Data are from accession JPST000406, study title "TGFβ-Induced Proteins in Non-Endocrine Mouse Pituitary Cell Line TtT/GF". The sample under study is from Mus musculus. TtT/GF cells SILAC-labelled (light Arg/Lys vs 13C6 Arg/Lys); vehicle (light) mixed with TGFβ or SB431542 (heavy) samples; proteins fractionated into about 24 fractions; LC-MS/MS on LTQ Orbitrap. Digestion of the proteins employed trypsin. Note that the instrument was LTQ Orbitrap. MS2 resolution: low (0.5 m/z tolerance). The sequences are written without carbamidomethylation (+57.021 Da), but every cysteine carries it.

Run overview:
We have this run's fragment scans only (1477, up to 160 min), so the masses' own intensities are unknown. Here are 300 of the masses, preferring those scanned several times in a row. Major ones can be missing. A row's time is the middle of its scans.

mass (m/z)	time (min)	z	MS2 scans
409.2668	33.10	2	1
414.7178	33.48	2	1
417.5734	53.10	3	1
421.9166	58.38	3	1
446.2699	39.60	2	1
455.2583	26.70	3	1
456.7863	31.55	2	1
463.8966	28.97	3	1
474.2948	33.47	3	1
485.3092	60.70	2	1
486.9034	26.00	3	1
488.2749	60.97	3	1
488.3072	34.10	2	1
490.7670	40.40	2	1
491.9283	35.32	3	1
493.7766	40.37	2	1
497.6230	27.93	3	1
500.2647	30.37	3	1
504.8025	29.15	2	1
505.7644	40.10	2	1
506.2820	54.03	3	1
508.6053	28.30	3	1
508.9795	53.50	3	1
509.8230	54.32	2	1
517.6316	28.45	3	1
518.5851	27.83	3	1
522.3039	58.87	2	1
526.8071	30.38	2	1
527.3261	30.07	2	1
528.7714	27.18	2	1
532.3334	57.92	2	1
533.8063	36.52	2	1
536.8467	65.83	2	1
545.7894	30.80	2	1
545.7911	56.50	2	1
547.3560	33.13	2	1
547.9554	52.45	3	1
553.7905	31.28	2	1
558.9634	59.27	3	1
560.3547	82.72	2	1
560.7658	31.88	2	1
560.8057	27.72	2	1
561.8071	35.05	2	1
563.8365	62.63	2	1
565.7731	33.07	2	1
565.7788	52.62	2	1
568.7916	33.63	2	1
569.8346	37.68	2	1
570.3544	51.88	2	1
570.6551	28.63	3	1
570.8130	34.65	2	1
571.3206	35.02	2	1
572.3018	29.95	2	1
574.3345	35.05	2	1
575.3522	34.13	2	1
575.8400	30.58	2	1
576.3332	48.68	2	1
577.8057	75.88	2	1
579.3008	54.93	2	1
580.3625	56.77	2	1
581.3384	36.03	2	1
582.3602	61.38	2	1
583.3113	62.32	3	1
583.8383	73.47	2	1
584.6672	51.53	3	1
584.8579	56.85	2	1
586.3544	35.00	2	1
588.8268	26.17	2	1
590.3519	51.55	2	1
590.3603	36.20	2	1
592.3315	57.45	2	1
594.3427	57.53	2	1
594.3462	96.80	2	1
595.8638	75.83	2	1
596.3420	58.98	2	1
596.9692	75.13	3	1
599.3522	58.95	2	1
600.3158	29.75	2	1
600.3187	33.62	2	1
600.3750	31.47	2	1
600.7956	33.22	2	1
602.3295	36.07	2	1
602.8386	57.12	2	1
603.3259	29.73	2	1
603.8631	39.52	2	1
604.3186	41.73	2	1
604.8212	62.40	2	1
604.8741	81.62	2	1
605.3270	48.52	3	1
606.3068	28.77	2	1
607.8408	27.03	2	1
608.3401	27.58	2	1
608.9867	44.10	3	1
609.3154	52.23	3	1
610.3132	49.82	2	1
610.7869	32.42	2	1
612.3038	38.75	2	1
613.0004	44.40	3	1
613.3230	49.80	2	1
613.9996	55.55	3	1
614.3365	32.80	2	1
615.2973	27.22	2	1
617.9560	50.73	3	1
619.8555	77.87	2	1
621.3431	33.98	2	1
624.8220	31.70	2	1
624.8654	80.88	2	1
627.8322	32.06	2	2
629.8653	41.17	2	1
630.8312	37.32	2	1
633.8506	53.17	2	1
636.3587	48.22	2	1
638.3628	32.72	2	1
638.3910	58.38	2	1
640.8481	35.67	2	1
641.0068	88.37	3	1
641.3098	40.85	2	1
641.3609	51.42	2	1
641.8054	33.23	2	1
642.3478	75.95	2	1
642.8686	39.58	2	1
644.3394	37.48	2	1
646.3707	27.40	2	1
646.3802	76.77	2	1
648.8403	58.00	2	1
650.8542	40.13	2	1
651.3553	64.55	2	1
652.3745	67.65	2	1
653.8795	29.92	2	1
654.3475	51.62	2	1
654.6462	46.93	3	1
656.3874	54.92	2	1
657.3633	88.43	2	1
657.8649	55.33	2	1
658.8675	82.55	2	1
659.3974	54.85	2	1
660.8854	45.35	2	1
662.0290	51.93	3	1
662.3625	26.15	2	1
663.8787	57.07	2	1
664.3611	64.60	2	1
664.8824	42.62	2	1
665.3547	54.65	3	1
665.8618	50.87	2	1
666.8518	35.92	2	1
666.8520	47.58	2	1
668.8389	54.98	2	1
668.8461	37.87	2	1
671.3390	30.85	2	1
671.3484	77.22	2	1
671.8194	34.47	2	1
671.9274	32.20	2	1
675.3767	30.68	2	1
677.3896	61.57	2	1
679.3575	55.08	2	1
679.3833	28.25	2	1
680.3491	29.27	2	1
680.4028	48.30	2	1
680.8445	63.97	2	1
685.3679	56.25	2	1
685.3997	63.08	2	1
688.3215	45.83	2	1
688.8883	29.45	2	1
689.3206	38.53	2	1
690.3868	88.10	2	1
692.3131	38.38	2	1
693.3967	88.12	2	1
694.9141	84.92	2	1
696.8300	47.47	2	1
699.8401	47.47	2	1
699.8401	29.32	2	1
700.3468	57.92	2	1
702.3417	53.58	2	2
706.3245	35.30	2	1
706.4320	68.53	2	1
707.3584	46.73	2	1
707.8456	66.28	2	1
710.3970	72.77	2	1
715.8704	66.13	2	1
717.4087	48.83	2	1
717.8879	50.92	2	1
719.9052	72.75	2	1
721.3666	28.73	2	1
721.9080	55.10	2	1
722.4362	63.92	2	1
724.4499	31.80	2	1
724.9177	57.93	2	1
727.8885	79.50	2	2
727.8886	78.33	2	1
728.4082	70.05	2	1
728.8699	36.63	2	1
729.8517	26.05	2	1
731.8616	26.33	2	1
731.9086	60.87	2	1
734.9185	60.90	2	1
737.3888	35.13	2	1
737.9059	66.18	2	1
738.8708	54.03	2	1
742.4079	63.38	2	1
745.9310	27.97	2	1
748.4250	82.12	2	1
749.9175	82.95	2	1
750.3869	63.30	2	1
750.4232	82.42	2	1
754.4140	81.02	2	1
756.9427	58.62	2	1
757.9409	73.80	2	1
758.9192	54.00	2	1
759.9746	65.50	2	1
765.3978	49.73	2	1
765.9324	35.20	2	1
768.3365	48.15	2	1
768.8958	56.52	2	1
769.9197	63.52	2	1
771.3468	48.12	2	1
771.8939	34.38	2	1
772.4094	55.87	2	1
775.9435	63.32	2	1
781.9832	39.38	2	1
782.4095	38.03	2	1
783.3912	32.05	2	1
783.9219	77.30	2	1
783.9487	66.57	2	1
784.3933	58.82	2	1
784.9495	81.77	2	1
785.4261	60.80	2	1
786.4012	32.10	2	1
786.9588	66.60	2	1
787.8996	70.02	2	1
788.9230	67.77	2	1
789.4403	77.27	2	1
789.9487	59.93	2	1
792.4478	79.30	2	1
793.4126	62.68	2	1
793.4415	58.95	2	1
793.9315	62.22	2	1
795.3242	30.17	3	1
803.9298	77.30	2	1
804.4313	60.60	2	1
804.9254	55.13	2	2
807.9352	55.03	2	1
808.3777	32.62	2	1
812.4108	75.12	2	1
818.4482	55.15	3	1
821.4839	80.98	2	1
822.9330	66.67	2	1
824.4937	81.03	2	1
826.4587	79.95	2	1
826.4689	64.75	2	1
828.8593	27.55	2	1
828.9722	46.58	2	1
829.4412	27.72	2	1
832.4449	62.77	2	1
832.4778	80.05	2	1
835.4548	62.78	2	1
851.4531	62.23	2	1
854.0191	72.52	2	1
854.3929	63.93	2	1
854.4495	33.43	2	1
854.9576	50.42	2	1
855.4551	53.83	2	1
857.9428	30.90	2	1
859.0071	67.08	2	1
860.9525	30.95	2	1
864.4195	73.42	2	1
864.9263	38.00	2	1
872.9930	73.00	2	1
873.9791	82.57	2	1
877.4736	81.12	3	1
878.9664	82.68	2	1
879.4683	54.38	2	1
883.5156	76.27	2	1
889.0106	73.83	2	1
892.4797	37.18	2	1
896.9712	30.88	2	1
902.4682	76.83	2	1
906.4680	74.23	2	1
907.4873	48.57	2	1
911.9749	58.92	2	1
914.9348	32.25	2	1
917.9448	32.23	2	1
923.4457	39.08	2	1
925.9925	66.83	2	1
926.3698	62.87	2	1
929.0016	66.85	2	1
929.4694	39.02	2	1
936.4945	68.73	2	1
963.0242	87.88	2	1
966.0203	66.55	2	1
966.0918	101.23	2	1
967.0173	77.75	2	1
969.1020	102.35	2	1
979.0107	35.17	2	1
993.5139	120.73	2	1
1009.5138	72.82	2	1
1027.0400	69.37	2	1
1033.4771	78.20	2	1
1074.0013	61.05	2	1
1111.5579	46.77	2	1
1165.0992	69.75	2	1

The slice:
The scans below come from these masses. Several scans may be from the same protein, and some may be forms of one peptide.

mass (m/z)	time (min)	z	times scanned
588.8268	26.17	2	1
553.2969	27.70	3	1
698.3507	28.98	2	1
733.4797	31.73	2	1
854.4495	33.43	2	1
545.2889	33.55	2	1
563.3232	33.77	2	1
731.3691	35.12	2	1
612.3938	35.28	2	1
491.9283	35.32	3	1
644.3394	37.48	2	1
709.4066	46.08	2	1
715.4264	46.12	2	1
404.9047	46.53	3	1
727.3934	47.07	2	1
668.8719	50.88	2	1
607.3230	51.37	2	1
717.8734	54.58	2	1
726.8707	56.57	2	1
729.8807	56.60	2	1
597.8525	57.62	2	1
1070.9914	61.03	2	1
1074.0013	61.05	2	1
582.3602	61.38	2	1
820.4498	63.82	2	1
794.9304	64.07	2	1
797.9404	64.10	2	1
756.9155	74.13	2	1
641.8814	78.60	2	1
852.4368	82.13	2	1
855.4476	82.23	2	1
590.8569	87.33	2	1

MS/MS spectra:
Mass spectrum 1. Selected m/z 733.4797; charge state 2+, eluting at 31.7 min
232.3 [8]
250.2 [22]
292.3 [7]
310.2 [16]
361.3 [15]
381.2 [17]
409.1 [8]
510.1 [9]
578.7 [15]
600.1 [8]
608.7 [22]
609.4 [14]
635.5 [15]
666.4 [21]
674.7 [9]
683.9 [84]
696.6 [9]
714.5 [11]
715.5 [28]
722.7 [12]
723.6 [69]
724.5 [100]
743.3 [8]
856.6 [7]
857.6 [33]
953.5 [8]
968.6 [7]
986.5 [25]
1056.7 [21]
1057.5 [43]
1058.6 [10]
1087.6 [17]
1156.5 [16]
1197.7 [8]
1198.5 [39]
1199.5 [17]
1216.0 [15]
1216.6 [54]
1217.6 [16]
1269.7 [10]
Suggested sequence: VPLVAEK[Label:13C(6)]PLK[Label:13C(6)]EPK[Label:13C(6)] - 99%
Protein: Glycine--tRNA ligase (Gars1, Q9CZD3)
Fragment ions: precursor-H2O^2+ = 724.5, y12^2+ = 683.9, y6 = 723.6, b11 = 1216.6, y9 = 1057.5, y7 = 857.6, a7 = 715.5, y8 = 986.5, y2 = 250.2, a4 = 381.2, b10 = 1087.6, y10 = 1156.5, b3 = 310.2, b11 iso1 = 1217.6, y3-H2O = 361.3, y11^2+ = 635.5, y10^2+ = 578.7, b6 or y5-NH3 = 609.4, y11 = 1269.7, y9 iso1 = 1058.6, b4 = 409.1, b9 = 953.5, b7 = 743.3, y2-H2O = 232.3, y8-H2O = 968.6, b3-H2O = 292.3

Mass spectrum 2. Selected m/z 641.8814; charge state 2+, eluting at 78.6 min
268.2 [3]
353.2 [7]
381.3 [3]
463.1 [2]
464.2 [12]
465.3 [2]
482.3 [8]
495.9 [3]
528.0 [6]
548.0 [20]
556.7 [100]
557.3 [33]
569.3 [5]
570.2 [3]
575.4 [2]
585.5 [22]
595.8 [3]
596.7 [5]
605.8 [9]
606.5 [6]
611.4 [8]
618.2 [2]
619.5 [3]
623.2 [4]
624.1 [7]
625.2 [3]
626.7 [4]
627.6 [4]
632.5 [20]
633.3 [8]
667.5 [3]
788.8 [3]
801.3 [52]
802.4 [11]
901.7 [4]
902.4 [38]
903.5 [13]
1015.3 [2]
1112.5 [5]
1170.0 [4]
Suggested sequence: IGPITPLQFYK[Label:13C(6)] - 99%
Protein: Bleomycin hydrolase (Blmh, Q8R016)
Fragment ions: y9^2+ = 556.7, y6 = 801.3, y7 = 902.4, y10^2+ = 585.5, precursor-H2O^2+ = 632.5, y9-H2O^2+ = 548.0, y7 iso1 = 903.5, b5-H2O = 464.2, b5 = 482.3, a4 = 353.2, b4 = 381.3, b3 = 268.2, y3 = 463.1, b5-H2O iso1 = 465.3, y8 = 1015.3

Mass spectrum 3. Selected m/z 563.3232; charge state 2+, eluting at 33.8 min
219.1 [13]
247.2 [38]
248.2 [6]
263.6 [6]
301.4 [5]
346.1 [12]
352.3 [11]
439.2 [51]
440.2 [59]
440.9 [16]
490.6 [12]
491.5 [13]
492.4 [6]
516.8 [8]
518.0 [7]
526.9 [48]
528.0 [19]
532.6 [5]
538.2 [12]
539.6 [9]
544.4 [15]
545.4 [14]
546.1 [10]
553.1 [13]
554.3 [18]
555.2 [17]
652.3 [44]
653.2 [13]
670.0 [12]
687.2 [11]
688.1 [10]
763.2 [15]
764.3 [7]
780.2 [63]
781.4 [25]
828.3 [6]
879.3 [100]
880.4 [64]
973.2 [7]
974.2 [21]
Suggested sequence: FVVQNVSAQK[Label:13C(6)] - 99%
Protein: Heat shock protein 105 kDa (Hsph1, Q61699)
Fragment ions: y8 = 879.3, y8 iso1 = 880.4, y7 = 780.2, y8^2+ = 440.2, y4 = 439.2, y6 = 652.3, b2 = 247.2, y7 iso1 = 781.4, precursor-H2O^2+ = 554.3, y7-NH3 = 763.2, y6 iso1 = 653.2, a2 = 219.1, y5 = 538.2, b3 = 346.1, y3 = 352.3, b6 = 687.2, b9 = 973.2, y7-NH3 iso1 = 764.3, b8-NH3 = 828.3

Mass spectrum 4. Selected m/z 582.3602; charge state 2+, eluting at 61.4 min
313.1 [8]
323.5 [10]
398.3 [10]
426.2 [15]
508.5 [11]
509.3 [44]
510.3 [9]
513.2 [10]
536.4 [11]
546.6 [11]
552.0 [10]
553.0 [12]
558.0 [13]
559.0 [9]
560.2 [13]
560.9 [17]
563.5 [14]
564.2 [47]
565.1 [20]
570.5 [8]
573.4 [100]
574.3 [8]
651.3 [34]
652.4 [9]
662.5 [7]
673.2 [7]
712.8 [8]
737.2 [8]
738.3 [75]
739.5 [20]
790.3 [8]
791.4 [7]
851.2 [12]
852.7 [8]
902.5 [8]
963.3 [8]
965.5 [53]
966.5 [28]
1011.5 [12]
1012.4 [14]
Suggested sequence: VVNISSLQGLK[Label:13C(6)] - 99%
Protein: Carbonyl reductase [NADPH] 3 (Cbr3, Q8K354)
Fragment ions: precursor-H2O^2+ = 573.4, y7 = 738.3, y9 = 965.5, y5 = 564.2, y6 = 651.3, y9 iso1 = 966.5, y5 iso1 = 565.1, y7 iso1 = 739.5, b4 = 426.2, b10 = 1011.5, y8 = 851.2, a4 = 398.3, b5 = 513.2, y6 iso1 = 652.4, b3 = 313.1

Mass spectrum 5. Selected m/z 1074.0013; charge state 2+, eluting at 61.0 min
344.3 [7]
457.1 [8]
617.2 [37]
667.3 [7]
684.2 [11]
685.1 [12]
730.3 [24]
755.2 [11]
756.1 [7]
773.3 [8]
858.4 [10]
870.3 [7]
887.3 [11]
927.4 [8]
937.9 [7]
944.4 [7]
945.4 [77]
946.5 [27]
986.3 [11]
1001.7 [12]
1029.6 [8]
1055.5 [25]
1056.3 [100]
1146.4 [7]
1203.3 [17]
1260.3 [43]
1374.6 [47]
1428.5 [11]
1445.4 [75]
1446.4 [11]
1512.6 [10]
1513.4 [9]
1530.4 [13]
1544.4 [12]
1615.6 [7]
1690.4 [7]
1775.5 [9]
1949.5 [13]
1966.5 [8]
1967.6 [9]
Suggested sequence: GTNVCAVANGGCQQLCLYR[Label:13C(6)] - 99%
Protein: Prolow-density lipoprotein receptor-related protein 1 (Lrp1, Q91ZX7)
Fragment ions: y12 = 1445.4, y11 = 1374.6, y10 = 1260.3, y4 = 617.2, y5 = 730.3, y9 = 1203.3, b15 = 1530.4, b18-NH3 = 1949.5, b7-NH3 = 685.1, y13 = 1544.4, y7 = 986.3, b7-H2O = 684.2, b9 = 887.3, b8-H2O = 755.2, y12-NH3 = 1428.5, y12 iso1 = 1446.4, y6 = 858.4, b15-H2O = 1512.6, b15-H2O iso1 = 1513.4, b18 iso1 = 1967.6, y15 = 1775.5, b8 = 773.3, b10-NH3 = 927.4, b18 = 1966.5, y3 = 457.1, b16 = 1690.4, y8 = 1146.4, b9-NH3 = 870.3, b10 = 944.4, y16^2+ = 937.9, y2 = 344.3, y14 = 1615.6

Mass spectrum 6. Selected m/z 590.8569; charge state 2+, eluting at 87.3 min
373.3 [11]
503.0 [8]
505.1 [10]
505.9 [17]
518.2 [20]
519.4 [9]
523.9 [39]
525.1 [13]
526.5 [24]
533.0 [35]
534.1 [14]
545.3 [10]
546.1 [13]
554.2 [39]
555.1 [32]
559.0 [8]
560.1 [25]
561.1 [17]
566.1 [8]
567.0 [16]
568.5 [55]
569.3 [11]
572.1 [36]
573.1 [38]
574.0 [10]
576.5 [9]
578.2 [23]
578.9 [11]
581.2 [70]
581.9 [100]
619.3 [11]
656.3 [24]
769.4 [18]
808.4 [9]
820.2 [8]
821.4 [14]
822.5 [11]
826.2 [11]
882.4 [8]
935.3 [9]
Suggested sequence: NPSLLGILYGK[Label:13C(6)] - 95%
Protein: 1-acyl-sn-glycerol-3-phosphate acyltransferase gamma (Agpat3, Q9D517)
Fragment ions: precursor-H2O^2+ = 581.9, y6 = 656.3, y7 = 769.4, y3 = 373.3, b8 = 808.4, y8 = 882.4

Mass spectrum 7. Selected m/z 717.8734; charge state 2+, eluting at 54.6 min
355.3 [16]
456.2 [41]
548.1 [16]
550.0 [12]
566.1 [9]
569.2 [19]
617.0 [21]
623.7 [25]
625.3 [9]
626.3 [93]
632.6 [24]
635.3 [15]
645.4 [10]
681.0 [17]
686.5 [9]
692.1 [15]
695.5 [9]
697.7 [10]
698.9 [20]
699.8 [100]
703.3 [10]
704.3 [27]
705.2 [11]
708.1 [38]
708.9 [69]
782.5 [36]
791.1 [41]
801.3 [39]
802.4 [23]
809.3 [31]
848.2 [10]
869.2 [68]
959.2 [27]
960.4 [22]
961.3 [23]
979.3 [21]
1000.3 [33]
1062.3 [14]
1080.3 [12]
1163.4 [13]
Suggested sequence: VATYMSGVGLTSSR[Label:13C(6)] - 99%
Protein: Uridine diphosphate glucose pyrophosphatase NUDT14 (Nudt14, Q9D142)
Fragment ions: y6 = 626.3, precursor-H2O^2+ = 708.9, y9 = 869.2, y4 = 456.2, y8 = 782.5, y10 = 1000.3, b8 = 809.3, b10-H2O = 961.3, b10 = 979.3, y5 = 569.2, y3 = 355.3, b5-H2O = 548.1, b7-H2O = 692.1, b6-H2O = 635.3, y11 = 1163.4, b11 = 1080.3, b9-H2O = 848.2, a6 = 625.3, b5 = 566.1

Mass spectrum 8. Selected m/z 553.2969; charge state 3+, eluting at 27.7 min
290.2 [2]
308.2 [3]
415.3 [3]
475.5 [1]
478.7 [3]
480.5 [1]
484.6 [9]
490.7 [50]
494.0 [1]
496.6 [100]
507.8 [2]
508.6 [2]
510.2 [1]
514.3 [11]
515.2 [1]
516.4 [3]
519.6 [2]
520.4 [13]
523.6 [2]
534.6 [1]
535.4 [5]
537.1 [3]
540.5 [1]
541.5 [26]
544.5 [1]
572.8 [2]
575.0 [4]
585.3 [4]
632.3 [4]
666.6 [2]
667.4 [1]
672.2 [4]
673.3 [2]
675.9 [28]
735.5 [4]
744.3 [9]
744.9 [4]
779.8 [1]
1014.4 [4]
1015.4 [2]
Suggested sequence: VAHSDK[Label:13C(6)]PGSTSAVSFR[Label:13C(6)] - 99%
Protein: Vesicle-associated membrane protein-associated protein A (Vapa, Q9WV55)
Fragment ions: y14^3+ = 496.6, y14-H2O^3+ = 490.7, y13^2+ = 675.9, y15^3+ = 520.4, y4 = 514.3, y14^2+ = 744.3, b10-H2O^2+ = 484.6, y5 = 585.3, y14-H2O^2+ = 735.5, y11^2+ = 575.0, y10 = 1014.4, y6 = 672.2, y12^2+ = 632.3, b3 = 308.2, y3 = 415.3, y10^2+ = 507.8, y10 iso1 = 1015.4, y6 iso1 = 673.3, y4 iso1 = 515.2

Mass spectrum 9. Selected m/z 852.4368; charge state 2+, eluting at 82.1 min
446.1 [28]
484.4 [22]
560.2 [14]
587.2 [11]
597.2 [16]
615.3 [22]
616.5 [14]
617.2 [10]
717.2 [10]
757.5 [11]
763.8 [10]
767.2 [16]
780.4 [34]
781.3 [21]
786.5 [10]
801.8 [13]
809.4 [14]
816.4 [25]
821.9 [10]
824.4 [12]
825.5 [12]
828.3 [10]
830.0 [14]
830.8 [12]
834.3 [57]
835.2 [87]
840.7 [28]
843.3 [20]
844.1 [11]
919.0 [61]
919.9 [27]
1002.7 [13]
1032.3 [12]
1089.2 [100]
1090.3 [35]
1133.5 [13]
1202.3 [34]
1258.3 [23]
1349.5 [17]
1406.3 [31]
Suggested sequence: TPVGFIGLGNMGNPMAK - 99%
Protein: 3-hydroxyisobutyrate dehydrogenase, mitochondrial (Hibadh, Q99L13)
Fragment ions: y11 = 1089.2, y9 = 919.0, y11 iso1 = 1090.3, y12 = 1202.3, y14 = 1406.3, y4 = 446.1, y9 iso1 = 919.9, b13 = 1258.3, b6 = 615.3, precursor-H2O^2+ = 843.3, y13 = 1349.5, b8-H2O = 767.2, b6-H2O = 597.2, y5 = 560.2, y16^2+ = 801.8, b9-H2O = 824.4, y10 = 1032.3, a6 = 587.2, y6 = 617.2

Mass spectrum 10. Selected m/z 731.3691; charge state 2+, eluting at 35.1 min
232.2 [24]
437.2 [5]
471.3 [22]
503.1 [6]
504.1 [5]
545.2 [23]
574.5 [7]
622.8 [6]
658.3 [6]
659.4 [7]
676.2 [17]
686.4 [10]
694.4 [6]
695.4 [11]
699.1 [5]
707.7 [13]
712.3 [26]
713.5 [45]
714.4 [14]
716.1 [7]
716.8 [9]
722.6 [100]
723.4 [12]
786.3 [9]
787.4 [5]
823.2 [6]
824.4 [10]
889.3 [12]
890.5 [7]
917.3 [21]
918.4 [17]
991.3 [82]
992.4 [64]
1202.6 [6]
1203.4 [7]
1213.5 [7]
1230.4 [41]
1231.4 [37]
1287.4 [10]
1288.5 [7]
Suggested sequence: LSNRPAFMPSEGR - 99%
Protein: Alpha-actinin-4 (Actn4, P57780) (or a close relative)
Fragment ions: precursor-H2O^2+ = 722.6, y9 = 991.3, y9 iso1 = 992.4, b11 = 1230.4, b11 iso1 = 1231.4, y2 = 232.2, y5 = 545.2, b4 = 471.3, b8 = 917.3, y6 = 676.2, a8 = 889.3, b12 = 1287.4, b7 = 786.3, y10^2+ = 574.5, b12 iso1 = 1288.5, b11-NH3 = 1213.5, y7 = 823.2, a11 = 1202.6, y6-H2O = 658.3, b7 iso1 = 787.4

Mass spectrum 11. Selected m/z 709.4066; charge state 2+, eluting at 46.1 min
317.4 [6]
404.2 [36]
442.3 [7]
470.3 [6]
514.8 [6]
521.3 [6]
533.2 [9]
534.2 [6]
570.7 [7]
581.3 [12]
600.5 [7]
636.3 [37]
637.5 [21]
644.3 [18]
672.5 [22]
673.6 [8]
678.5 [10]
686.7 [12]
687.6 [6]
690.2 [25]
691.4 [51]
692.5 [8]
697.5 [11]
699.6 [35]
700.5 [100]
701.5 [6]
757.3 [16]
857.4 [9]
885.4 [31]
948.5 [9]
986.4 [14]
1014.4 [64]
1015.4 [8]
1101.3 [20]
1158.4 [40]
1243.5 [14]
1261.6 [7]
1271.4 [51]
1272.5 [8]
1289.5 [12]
Suggested sequence: RLTVSSLQESGLK - 99%
Protein: Filamin-A (Flna, Q8BTM8)
Fragment ions: precursor-H2O^2+ = 700.5, b9 = 1014.4, b12 = 1271.4, b11 = 1158.4, b12^2+ = 636.3, y4 = 404.2, b8 = 885.4, b10 = 1101.3, b6 = 644.3, b7 = 757.3, y12-H2O or a12 = 1243.5, a9 = 986.4, y5 = 533.2, y9 = 948.5, a8 = 857.4, b12 iso1 = 1272.5, b9 iso1 = 1015.4, y12 = 1261.6, a4 = 442.3, y3 = 317.4, b4 = 470.3

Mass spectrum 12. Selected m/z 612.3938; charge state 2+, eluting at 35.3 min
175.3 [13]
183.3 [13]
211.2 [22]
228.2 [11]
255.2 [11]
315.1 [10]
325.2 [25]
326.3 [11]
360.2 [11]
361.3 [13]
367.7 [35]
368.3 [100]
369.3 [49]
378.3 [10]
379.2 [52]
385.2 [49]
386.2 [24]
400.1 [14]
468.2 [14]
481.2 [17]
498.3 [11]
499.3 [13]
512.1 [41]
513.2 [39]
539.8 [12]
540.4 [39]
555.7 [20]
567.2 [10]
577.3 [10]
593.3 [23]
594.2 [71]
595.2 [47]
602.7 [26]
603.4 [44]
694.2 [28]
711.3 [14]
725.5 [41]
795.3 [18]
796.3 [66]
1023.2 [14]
Suggested sequence: LSNLALVK[Label:13C(6)]PEK[Label:13C(6)] - 99%
Protein: Programmed cell death protein 5 (Pdcd5, P56812)
Fragment ions: b6-H2O = 594.2, y7 = 796.3, y3 = 379.2, precursor-H2O^2+ = 603.4, y9^2+ = 512.1, y6 = 725.5, b7-NH3 = 694.2, y10^2+ = 555.7, b5-H2O = 481.2, b7 = 711.3, a4 = 400.1, b5 = 499.3, b3 = 315.1

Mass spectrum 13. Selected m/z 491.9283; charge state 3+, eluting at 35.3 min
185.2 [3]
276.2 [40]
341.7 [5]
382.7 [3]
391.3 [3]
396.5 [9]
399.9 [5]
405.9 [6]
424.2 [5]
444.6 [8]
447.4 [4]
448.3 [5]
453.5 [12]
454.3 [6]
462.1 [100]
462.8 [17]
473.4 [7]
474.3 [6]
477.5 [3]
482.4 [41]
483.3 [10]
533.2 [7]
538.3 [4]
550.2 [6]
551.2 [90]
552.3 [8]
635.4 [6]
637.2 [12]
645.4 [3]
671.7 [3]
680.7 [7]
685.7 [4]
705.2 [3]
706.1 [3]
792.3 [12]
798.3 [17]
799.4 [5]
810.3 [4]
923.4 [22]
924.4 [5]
Suggested sequence: LSNR[Label:13C(6)]PAFMPSEGR[Label:13C(6)] - 99%
Protein: Alpha-actinin-4 (Actn4, P57780) (or a close relative)
Fragment ions: b8^2+ = 462.1, y5 = 551.2, y5^2+ = 276.2, b8 = 923.4, y11^2+ = 637.2, b8-H2O^2+ or b8-NH3^2+ = 453.5, b7 = 792.3, b7^2+ = 396.5, y5 iso1 = 552.3, y5-H2O = 533.2, y12^2+ = 680.7, y6^2+ = 341.7, b8 iso1 = 924.4, b6 = 645.4

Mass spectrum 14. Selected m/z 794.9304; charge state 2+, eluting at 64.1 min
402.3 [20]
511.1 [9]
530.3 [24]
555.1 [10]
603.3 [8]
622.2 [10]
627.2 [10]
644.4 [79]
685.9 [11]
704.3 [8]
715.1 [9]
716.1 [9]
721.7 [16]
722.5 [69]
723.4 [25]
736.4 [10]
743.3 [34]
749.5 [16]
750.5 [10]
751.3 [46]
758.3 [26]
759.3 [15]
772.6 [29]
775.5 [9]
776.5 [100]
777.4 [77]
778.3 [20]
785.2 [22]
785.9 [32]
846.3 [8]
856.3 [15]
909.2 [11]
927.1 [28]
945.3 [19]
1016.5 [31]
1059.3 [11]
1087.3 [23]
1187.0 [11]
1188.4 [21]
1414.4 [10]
Suggested sequence: VTSLTACLVNQNLR - 99%
Protein: Thy-1 membrane glycoprotein (Thy1, P01831)
Fragment ions: y5 = 644.4, y6 = 743.3, precursor-H2O^2+ = 785.9, y8 = 1016.5, y4 = 530.3, y9 = 1087.3, y10 = 1188.4, y3 = 402.3, b9 = 945.3, y7 = 856.3, b10 = 1059.3, y12-H2O^2+ = 685.9, b6-H2O = 555.1, y13-H2O^2+ = 736.4, y5-NH3 = 627.2, b7-H2O = 715.1, b8 = 846.3

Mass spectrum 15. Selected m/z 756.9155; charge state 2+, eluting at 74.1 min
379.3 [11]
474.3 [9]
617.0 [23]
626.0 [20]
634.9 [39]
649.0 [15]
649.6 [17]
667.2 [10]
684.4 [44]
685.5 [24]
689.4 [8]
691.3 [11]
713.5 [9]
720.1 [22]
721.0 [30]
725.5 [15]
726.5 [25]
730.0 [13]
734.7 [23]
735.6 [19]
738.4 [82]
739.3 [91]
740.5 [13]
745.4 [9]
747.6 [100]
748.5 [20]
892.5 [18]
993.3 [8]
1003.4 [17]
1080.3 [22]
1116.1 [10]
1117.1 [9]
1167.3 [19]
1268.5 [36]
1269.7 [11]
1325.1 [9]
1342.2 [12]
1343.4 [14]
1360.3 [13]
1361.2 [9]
Suggested sequence: LMTSSTNNWVLIK[Label:13C(6)] - 99%
Protein: AP-3 complex subunit delta-1 (Ap3d1, O54774)
Fragment ions: precursor-H2O^2+ = 747.6, y11^2+ = 634.9, y11 = 1268.5, y9 = 1080.3, y10 = 1167.3, y7 = 892.5, b12-NH3 = 1343.4, y11 iso1 = 1269.7, y3 = 379.3, y8 = 993.3

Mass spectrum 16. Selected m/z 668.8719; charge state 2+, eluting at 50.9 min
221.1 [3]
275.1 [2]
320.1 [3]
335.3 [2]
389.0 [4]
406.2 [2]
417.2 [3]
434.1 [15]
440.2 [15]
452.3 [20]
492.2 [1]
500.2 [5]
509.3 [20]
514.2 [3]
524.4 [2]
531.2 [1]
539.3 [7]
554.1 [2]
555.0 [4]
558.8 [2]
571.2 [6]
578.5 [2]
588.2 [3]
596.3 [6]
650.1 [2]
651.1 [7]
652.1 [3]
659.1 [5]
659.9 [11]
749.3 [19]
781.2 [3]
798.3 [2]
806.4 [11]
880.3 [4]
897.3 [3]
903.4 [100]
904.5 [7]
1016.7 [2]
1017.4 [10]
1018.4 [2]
Suggested sequence: YGVNPGPIVGTTR[Label:13C(6)] - 99%
Protein: Lamina-associated polypeptide 2, isoforms alpha/zeta (Tmpo, Q61033)
Fragment ions: y9 = 903.4, y10^2+ = 509.3, y9^2+ = 452.3, y7 = 749.3, b4 = 434.1, y4 = 440.2, y8 = 806.4, precursor-H2O^2+ = 659.9, y10 = 1017.4, y9 iso1 = 904.5, y5 = 539.3, b6-NH3 = 571.2, y10-H2O^2+ = 500.2, b9-NH3 = 880.3, b9 = 897.3, b8-NH3 = 781.2, b5-NH3 = 514.2, b3 = 320.1, b6 = 588.2, b4-NH3 = 417.2, b2 = 221.1, b8 = 798.3, y10 iso1 = 1018.4

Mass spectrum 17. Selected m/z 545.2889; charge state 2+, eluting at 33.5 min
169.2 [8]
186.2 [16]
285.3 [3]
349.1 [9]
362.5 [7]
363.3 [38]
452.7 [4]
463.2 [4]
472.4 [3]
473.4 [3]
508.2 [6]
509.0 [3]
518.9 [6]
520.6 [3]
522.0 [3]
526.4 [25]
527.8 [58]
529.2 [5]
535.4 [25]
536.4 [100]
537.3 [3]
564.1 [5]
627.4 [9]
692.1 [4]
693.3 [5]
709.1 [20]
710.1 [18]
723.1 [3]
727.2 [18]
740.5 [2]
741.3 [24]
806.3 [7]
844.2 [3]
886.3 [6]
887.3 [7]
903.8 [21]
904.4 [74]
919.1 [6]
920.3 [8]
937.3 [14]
Suggested sequence: GQYNTYPIK[Label:13C(6)] - 99%
Protein: Protein transport protein Sec61 subunit alpha isoform 1 (Sec61a1, P61620)
Fragment ions: precursor-H2O^2+ = 536.4, y7 = 904.4, y3 = 363.3, y4 = 526.4, y6 = 741.3, b6-H2O = 709.1, b6 = 727.2, b2 = 186.2, b8 = 937.3, y5 = 627.4, b3 = 349.1, b2-NH3 = 169.2, b8-NH3 = 920.3, b7-H2O = 806.3, b5 = 564.1, b4 = 463.2, y7^2+ = 452.7

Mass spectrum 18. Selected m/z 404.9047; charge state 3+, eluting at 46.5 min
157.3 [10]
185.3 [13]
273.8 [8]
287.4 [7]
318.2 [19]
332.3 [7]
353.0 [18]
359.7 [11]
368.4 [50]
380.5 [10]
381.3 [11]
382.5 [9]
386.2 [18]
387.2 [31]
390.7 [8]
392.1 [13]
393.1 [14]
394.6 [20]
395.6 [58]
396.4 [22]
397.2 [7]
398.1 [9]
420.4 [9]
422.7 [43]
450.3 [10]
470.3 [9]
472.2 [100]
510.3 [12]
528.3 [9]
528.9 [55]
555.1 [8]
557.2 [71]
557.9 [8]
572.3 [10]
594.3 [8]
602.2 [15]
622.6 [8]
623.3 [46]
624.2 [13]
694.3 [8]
Suggested sequence: VGIVAWHPTAR[Label:13C(6)] - 99%
Protein: Coronin-1C (Coro1c, Q9WUM4)
Fragment ions: y8^2+ = 472.2, y10^2+ = 557.2, y9^2+ = 528.9, y7^2+ = 422.7, y6^2+ = 387.2, y9^3+ or y3 = 353.0, y4 = 450.3, b2 = 157.3

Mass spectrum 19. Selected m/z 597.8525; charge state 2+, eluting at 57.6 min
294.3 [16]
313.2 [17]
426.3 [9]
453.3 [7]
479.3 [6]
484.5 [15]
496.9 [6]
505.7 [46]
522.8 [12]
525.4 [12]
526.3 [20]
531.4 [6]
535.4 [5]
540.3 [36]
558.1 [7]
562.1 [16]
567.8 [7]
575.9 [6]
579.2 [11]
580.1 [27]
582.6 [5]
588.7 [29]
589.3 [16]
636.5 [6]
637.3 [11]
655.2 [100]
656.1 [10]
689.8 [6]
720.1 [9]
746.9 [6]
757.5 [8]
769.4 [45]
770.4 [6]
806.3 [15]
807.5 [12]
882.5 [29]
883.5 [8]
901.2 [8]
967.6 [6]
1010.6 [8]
Suggested sequence: AIQLNPTYIR[Label:13C(6)] - 99%
Protein: Tetratricopeptide repeat protein 1 (Ttc1, Q91Z38)
Fragment ions: y5 = 655.2, y8^2+ = 505.7, y6 = 769.4, b5 = 540.3, y7 = 882.5, precursor-H2O^2+ = 588.7, b3 = 313.2, y2 = 294.3, b6 = 637.3, y5 iso1 = 656.1, b4 = 426.3, y7 iso1 = 883.5, y8 = 1010.6, y8-H2O^2+ = 496.9, y6 iso1 = 770.4

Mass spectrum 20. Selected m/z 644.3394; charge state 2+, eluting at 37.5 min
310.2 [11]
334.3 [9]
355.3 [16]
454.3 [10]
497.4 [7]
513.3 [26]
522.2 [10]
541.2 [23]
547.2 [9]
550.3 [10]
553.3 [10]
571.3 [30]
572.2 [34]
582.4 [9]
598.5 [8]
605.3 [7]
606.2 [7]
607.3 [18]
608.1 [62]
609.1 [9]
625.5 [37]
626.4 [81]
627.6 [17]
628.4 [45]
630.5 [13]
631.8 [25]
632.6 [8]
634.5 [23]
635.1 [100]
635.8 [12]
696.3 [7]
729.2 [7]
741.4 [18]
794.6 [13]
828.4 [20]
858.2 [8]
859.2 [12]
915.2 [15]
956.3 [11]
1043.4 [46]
Suggested sequence: LMSQSLSSVSSR[Label:13C(6)] - 99%
Protein: RB1-inducible coiled-coil protein 1 (Rb1cc1, Q9ESK9)
Fragment ions: precursor-H2O^2+ = 635.1, y10 = 1043.4, y6 = 628.4, y5 = 541.2, y8 = 828.4, y7 = 741.4, y3 = 355.3, y9 = 956.3, y10^2+ = 522.2, y4 = 454.3, b5 = 547.2, b7-H2O = 729.2

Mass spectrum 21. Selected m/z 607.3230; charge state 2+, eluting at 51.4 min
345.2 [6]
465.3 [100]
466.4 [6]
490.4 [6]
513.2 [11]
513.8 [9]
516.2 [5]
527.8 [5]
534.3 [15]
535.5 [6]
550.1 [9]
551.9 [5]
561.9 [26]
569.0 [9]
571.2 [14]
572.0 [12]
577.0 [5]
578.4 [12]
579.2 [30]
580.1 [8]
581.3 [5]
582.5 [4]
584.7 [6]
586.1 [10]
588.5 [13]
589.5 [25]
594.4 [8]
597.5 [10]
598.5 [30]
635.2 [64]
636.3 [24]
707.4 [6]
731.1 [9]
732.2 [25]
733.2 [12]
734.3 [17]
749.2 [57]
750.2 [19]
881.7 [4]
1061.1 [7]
Suggested sequence: GMYQVGLPSQK[Label:13C(6)] - 99%
Protein: UDP-N-acetylhexosamine pyrophosphorylase-like protein 1 (Uap1l1, Q3TW96)
Fragment ions: y4 = 465.3, y6 = 635.2, b7 = 749.2, b5 = 579.2, precursor-H2O^2+ = 598.5, b7-NH3 = 732.2, b7 iso1 = 750.2, y7 = 734.3, b7-NH3 iso1 = 733.2, y5 = 578.4, y9^2+ = 513.2, b5 iso1 = 580.1, y4 iso1 = 466.4

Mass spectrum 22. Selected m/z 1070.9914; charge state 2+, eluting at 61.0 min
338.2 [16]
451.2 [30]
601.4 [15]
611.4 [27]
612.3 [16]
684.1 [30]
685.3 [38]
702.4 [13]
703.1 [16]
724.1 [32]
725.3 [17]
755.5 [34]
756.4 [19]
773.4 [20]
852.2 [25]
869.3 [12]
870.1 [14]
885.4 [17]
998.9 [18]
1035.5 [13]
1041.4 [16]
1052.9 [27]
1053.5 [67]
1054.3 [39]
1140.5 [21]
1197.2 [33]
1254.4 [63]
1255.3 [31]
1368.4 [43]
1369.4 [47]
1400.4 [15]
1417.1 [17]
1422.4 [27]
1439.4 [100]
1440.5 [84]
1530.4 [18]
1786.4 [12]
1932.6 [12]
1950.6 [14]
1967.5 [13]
Compared with scan 5, this peptide measures about 6.02 Da lighter. The peaks in common include scan 5's b8 and b15. Moved by the same mass: that scan's y2 to 338.2, y3 to 451.2, y4 to 611.4, y5 to 724.1, y6 to 852.2.
Suggested sequence: GTNVCAVANGGCQQLCLYR - 99%
Protein: Prolow-density lipoprotein receptor-related protein 1 (Lrp1, Q91ZX7)
Fragment ions: y12 = 1439.4, y12 iso1 = 1440.5, y10 = 1254.4, y11 iso1 = 1369.4, y11 = 1368.4, b7-NH3 or y11^2+ = 685.3, y9 = 1197.2, y5 = 724.1, y10 iso1 = 1255.3, y3 = 451.2, b7-H2O = 684.1, y12-NH3 = 1422.4, y4 = 611.4, y6 = 852.2, y8 = 1140.5, b8 = 773.4, b15 = 1530.4, y15^2+ = 885.4, y5 iso1 = 725.3, y2 = 338.2, b14-NH3 = 1400.4, b9-NH3 = 870.1, b7 = 702.4, b9-H2O = 869.3

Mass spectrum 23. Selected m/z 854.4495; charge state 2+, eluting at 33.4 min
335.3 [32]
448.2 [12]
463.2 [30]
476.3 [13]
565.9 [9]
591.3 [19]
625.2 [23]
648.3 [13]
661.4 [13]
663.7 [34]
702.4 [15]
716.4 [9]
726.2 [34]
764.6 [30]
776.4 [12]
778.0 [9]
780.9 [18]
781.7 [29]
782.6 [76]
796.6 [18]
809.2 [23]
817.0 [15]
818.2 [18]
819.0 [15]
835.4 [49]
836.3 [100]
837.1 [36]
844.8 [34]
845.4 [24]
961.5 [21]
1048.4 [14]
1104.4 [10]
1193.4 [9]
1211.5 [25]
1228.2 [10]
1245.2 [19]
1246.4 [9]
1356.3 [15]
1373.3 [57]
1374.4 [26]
Suggested sequence: VAVVQYSGQGQQQPGR[Label:13C(6)] - 90%
Protein: Collagen alpha-1(VI) chain (Col6a1, Q04857)
Fragment ions: b13 = 1373.3, y3 = 335.3, y4 = 463.2, b13 iso1 = 1374.4, y11 = 1211.5, precursor-H2O^2+ = 845.4, y9 = 961.5, y5 = 591.3, y6-NH3 = 702.4, y10 = 1048.4, y12-H2O^2+ = 661.4, y7 = 776.4

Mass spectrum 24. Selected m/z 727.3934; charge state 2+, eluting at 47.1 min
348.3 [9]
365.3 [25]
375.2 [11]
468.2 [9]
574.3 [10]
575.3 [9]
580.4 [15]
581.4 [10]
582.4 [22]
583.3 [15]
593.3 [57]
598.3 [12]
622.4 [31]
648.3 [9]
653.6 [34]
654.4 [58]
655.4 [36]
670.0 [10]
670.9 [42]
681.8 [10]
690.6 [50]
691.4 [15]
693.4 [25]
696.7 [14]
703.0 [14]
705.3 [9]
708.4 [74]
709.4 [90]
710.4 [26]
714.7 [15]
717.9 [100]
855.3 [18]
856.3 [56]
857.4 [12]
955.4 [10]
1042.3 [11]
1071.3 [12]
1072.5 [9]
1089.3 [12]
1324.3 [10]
Suggested sequence: LPSNSVYAGTVPSR[Label:13C(6)] - 99%
Protein: Mitochondrial antiviral-signaling protein (Mavs, Q8VCF0)
Fragment ions: precursor-H2O^2+ = 717.9, y8 = 856.3, y13^2+ = 670.9, y6 = 622.4, y3 = 365.3, y7 = 693.4, b6-H2O = 580.4, b11 = 1089.3, y8 iso1 = 857.4, b6 = 598.3, y10 = 1042.3, y9 = 955.4, y3-NH3 = 348.3

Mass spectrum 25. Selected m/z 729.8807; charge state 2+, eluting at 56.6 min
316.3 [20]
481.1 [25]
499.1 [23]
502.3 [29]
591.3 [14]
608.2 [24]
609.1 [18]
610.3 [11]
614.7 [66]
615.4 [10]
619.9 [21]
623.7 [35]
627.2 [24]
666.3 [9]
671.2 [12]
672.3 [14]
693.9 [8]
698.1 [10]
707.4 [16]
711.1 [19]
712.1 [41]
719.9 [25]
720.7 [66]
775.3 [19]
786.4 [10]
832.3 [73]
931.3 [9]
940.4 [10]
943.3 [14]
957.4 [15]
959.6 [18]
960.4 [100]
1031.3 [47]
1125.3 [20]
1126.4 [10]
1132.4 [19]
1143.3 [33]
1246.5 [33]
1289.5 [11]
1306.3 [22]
Suggested sequence: IVNTAQGCLWYK[Label:13C(6)] - 99%
Protein: Nardilysin (Nrdc, Q8BHG1)
Fragment ions: y7 = 960.4, y6 = 832.3, precursor-H2O^2+ = 720.7, y8 = 1031.3, y10^2+ = 623.7, y10 = 1246.5, b10 = 1143.3, y3 = 502.3, b5-H2O = 481.1, b6 = 627.2, b5 = 499.1, b11 = 1306.3, y2 = 316.3, b10-H2O = 1125.3, y9 = 1132.4, y5 = 775.3, b9 = 957.4, y7-NH3 = 943.3, b11-NH3 = 1289.5, y4 = 615.4, b10-H2O iso1 = 1126.4, b9-NH3 = 940.4, b7-H2O = 666.3

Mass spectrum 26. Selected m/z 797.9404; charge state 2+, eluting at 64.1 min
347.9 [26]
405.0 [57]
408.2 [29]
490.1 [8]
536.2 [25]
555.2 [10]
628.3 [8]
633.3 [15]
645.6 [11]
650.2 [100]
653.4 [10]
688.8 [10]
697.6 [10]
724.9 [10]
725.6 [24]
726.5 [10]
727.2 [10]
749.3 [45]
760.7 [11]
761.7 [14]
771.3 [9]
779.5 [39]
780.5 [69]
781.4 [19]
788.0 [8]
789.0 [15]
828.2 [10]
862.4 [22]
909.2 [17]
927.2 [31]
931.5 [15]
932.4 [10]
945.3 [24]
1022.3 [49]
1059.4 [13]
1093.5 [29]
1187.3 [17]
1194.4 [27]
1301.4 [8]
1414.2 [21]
Relative to scan 14, this peptide measures about 6.02 Da heavier. The peaks in common include scan 14's b9 and b10. Moved by the same mass: scan 14's y3 to 408.2, y4 to 536.2, y5 to 650.2, y6 to 749.3, y7 to 862.4.
Suggested sequence: VTSLTACLVNQNLR[Label:13C(6)] - 99%
Protein: Thy-1 membrane glycoprotein (Thy1, P01831)
Fragment ions: y5 = 650.2, y8 = 1022.3, y6 = 749.3, y3 = 408.2, y9 = 1093.5, y10 = 1194.4, y4 = 536.2, b9 = 945.3, y7 = 862.4, precursor-H2O^2+ = 789.0, y5-NH3 = 633.3, b10 = 1059.4, b6-H2O = 555.2, y12-H2O^2+ = 688.8, b12 = 1301.4

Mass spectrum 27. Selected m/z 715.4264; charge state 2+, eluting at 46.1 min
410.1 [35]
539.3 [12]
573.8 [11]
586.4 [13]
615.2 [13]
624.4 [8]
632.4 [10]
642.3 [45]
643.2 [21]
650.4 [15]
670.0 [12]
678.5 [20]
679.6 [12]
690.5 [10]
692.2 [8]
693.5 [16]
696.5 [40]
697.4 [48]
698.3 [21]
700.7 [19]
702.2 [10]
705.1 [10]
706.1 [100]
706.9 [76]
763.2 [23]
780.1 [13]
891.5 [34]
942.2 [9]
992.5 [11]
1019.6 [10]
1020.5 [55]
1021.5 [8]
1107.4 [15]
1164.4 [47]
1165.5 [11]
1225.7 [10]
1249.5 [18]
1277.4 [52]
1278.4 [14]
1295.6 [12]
Suggested sequence: R[Label:13C(6)]LTVSSLQESGLK[Label:13C(6)] - 99%
Protein: Filamin-A (Flna, Q8BTM8)
Fragment ions: precursor-H2O^2+ = 706.1, b9 = 1020.5, b12 = 1277.4, b11 = 1164.4, y4 = 410.1, b8 = 891.5, b7 or y7-NH3 = 763.2, y12-H2O or a12 = 1249.5, b6 = 650.4, b10 = 1107.4, b12 iso1 = 1278.4, y7 = 780.1, y5 = 539.3, b11 iso1 = 1165.5, b9 iso1 = 1021.5

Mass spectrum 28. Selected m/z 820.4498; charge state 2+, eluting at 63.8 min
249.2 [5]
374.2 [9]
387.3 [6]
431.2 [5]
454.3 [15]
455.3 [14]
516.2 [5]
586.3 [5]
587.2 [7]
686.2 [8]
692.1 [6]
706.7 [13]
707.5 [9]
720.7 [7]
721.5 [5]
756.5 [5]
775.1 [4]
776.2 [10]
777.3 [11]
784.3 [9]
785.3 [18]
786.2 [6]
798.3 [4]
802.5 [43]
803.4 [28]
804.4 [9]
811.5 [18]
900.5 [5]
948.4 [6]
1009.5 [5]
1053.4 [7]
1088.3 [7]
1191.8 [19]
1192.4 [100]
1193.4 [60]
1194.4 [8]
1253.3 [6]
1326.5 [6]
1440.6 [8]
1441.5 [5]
Suggested sequence: AQNK[Label:13C(6)]PFYVVAESFK[Label:13C(6)] - 99%
Protein: Translation initiation factor eIF2B subunit alpha (Eif2b1, Q99LC8)
Fragment ions: y10 = 1192.4, y10 iso1 = 1193.4, precursor-H2O^2+ = 811.5, y7 = 785.3, y12 = 1440.6, y6 = 686.2, y12^2+ = 720.7, b9 = 1053.4, y5 = 587.2, y7 iso1 = 786.2, y8 = 948.4, y11 = 1326.5, y3 = 387.3, b6 = 692.1, b11 = 1253.3, y12 iso1 = 1441.5, y4 = 516.2, b4-NH3 = 431.2

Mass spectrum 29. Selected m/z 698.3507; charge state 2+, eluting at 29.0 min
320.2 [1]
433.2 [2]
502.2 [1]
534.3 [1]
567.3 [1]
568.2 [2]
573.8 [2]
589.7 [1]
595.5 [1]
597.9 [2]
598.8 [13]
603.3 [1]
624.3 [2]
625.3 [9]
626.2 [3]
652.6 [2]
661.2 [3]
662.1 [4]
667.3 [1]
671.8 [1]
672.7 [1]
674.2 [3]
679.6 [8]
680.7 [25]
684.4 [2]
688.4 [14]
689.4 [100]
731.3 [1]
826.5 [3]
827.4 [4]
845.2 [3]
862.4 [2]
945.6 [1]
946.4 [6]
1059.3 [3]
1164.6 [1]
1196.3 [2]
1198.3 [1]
Suggested sequence: QAHLTNQYMQR[Label:13C(6)] - 99%
Protein: Polyadenylate-binding protein 1 (Pabpc1, P29341)
Fragment ions: precursor-H2O^2+ = 689.4, y9^2+ = 598.8, y10-H2O^2+ = 625.3, y7 = 946.4, y6 = 845.2

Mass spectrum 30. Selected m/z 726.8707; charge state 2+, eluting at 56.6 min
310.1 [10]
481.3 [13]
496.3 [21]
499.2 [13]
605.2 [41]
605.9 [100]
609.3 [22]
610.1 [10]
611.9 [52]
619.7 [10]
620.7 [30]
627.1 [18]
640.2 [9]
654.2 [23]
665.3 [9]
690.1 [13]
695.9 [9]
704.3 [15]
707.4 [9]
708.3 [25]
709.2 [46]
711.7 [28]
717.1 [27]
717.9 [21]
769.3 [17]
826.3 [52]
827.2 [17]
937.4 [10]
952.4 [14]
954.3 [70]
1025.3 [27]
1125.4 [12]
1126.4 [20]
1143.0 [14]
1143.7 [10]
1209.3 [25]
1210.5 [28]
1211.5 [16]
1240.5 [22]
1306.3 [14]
Compared with scan 25, this peptide measures about 6.02 Da lighter. Recurring here: that scan's b5, b6, b10 and b11. Moved by the same mass: that scan's y3 to 496.3, y4 to 609.3, y5 to 769.3, y6 to 826.3, y7 to 954.3.
Suggested sequence: IVNTAQGCLWYK - 99%
Protein: Nardilysin (Nrdc, Q8BHG1)
Fragment ions: y7 = 954.3, y10-H2O^2+ = 611.9, y6 = 826.3, y10^2+ = 620.7, y8 = 1025.3, y10 = 1240.5, y4 = 609.3, y3 = 496.3, y9 = 1126.4, b6 = 627.1, y5 = 769.3, b11 = 1306.3, b5-H2O = 481.3, b5 = 499.2, b10-H2O = 1125.4, y4 iso1 = 610.1, y7-NH3 = 937.4, y2 or b3-NH3 = 310.1, b10 = 1143.7

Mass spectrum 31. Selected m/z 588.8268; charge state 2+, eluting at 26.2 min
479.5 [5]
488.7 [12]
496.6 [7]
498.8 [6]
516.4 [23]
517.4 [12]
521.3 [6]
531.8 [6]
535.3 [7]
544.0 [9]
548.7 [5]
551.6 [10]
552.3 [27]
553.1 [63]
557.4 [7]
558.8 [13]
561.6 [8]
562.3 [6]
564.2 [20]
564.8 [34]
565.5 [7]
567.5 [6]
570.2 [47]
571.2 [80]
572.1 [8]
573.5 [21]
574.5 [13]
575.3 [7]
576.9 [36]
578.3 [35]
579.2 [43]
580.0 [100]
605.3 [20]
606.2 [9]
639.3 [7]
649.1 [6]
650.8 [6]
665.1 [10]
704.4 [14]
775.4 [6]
Suggested sequence: LSSNAVSHVTR[Label:13C(6)] - 60%
Protein: ATP-dependent RNA helicase DDX50 (Ddx50, Q99MJ9), if the peptide is right
Fragment ions: precursor-H2O^2+ = 580.0, y5 = 605.3, y6 = 704.4, y9^2+ = 488.7, y5 iso1 = 606.2, y7 = 775.4

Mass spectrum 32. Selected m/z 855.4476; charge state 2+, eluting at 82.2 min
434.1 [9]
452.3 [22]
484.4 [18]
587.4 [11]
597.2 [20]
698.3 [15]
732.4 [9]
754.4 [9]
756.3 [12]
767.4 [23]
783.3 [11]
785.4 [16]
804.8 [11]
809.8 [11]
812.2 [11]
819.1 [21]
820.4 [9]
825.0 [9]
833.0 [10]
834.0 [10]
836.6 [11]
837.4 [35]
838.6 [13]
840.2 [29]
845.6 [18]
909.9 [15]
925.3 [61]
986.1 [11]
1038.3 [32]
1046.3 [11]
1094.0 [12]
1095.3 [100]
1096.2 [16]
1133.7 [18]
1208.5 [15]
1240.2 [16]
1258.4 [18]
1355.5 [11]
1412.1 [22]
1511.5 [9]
Relative to scan 9, the neutral mass is about 6.02 Da heavier. Shared peaks include that scan's b13. Shifted by that mass: that scan's y4 to 452.3, y9 to 925.3, y10 to 1038.3, y11 to 1095.3, y12 to 1208.5.
Suggested sequence: TPVGFIGLGNMGNPMAK[Label:13C(6)] - 99%
Protein: 3-hydroxyisobutyrate dehydrogenase, mitochondrial (Hibadh, Q99L13)
Fragment ions: y11 = 1095.3, y9 = 925.3, y10 = 1038.3, y4 = 452.3, b6-H2O = 597.2, b13 = 1258.4, b8 = 785.4, y11 iso1 = 1096.2, y12 = 1208.5, y15^2+ = 756.3, y16^2+ = 804.8, y13 or b14 = 1355.5, y15 = 1511.5, y4-H2O = 434.1, y7 = 754.4

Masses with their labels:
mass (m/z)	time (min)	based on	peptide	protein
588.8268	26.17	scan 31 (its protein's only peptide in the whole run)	LSSNAVSHVTR[Label:13C(6)] (uncertain)	Ddx50, if the peptide is right (rests on one peptide)
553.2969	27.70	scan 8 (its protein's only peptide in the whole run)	VAHSDK[Label:13C(6)]PGSTSAVSFR[Label:13C(6)]	Vapa (rests on one peptide)
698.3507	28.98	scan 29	QAHLTNQYMQR[Label:13C(6)]	Pabpc1
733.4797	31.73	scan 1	VPLVAEK[Label:13C(6)]PLK[Label:13C(6)]EPK[Label:13C(6)]	Gars1
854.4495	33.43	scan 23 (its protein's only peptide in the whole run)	VAVVQYSGQGQQQPGR[Label:13C(6)]	Col6a1 (rests on one peptide)
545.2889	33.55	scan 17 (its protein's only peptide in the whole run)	GQYNTYPIK[Label:13C(6)]	Sec61a1 (rests on one peptide)
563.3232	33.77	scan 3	FVVQNVSAQK[Label:13C(6)]	Hsph1
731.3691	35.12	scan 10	LSNRPAFMPSEGR	Actn4 (or a close relative)
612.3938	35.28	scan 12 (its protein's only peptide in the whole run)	LSNLALVK[Label:13C(6)]PEK[Label:13C(6)]	Pdcd5 (rests on one peptide)
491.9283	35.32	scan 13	LSNR[Label:13C(6)]PAFMPSEGR[Label:13C(6)]	Actn4 (or a close relative)
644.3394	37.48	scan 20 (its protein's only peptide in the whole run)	LMSQSLSSVSSR[Label:13C(6)]	Rb1cc1 (rests on one peptide)
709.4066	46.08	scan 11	RLTVSSLQESGLK	Flna
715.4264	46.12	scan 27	R[Label:13C(6)]LTVSSLQESGLK[Label:13C(6)]	Flna
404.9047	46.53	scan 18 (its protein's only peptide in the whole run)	VGIVAWHPTAR[Label:13C(6)]	Coro1c (rests on one peptide)
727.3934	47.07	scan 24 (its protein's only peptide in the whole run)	LPSNSVYAGTVPSR[Label:13C(6)]	Mavs (rests on one peptide)
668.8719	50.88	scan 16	YGVNPGPIVGTTR[Label:13C(6)]	Tmpo
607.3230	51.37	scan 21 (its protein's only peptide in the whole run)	GMYQVGLPSQK[Label:13C(6)]	Uap1l1 (rests on one peptide)
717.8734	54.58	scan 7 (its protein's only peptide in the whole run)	VATYMSGVGLTSSR[Label:13C(6)]	Nudt14 (rests on one peptide)
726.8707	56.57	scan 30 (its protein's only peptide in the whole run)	IVNTAQGCLWYK	Nrdc (rests on one peptide)
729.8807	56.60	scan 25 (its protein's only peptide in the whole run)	IVNTAQGCLWYK[Label:13C(6)]	Nrdc (rests on one peptide)
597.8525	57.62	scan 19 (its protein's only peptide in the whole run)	AIQLNPTYIR[Label:13C(6)]	Ttc1 (rests on one peptide)
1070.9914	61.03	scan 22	GTNVCAVANGGCQQLCLYR	Lrp1
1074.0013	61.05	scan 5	GTNVCAVANGGCQQLCLYR[Label:13C(6)]	Lrp1
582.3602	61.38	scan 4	VVNISSLQGLK[Label:13C(6)]	Cbr3
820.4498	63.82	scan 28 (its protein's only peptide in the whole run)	AQNK[Label:13C(6)]PFYVVAESFK[Label:13C(6)]	Eif2b1 (rests on one peptide)
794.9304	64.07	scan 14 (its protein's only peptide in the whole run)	VTSLTACLVNQNLR	Thy1 (rests on one peptide)
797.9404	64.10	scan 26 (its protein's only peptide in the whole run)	VTSLTACLVNQNLR[Label:13C(6)]	Thy1 (rests on one peptide)
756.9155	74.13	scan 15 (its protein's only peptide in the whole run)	LMTSSTNNWVLIK[Label:13C(6)]	Ap3d1 (rests on one peptide)
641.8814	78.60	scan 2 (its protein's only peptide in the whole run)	IGPITPLQFYK[Label:13C(6)]	Blmh (rests on one peptide)
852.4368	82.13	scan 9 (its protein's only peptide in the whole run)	TPVGFIGLGNMGNPMAK	Hibadh (rests on one peptide)
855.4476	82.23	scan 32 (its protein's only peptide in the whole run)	TPVGFIGLGNMGNPMAK[Label:13C(6)]	Hibadh (rests on one peptide)
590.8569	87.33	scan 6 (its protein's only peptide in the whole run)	NPSLLGILYGK[Label:13C(6)]	Agpat3 (rests on one peptide)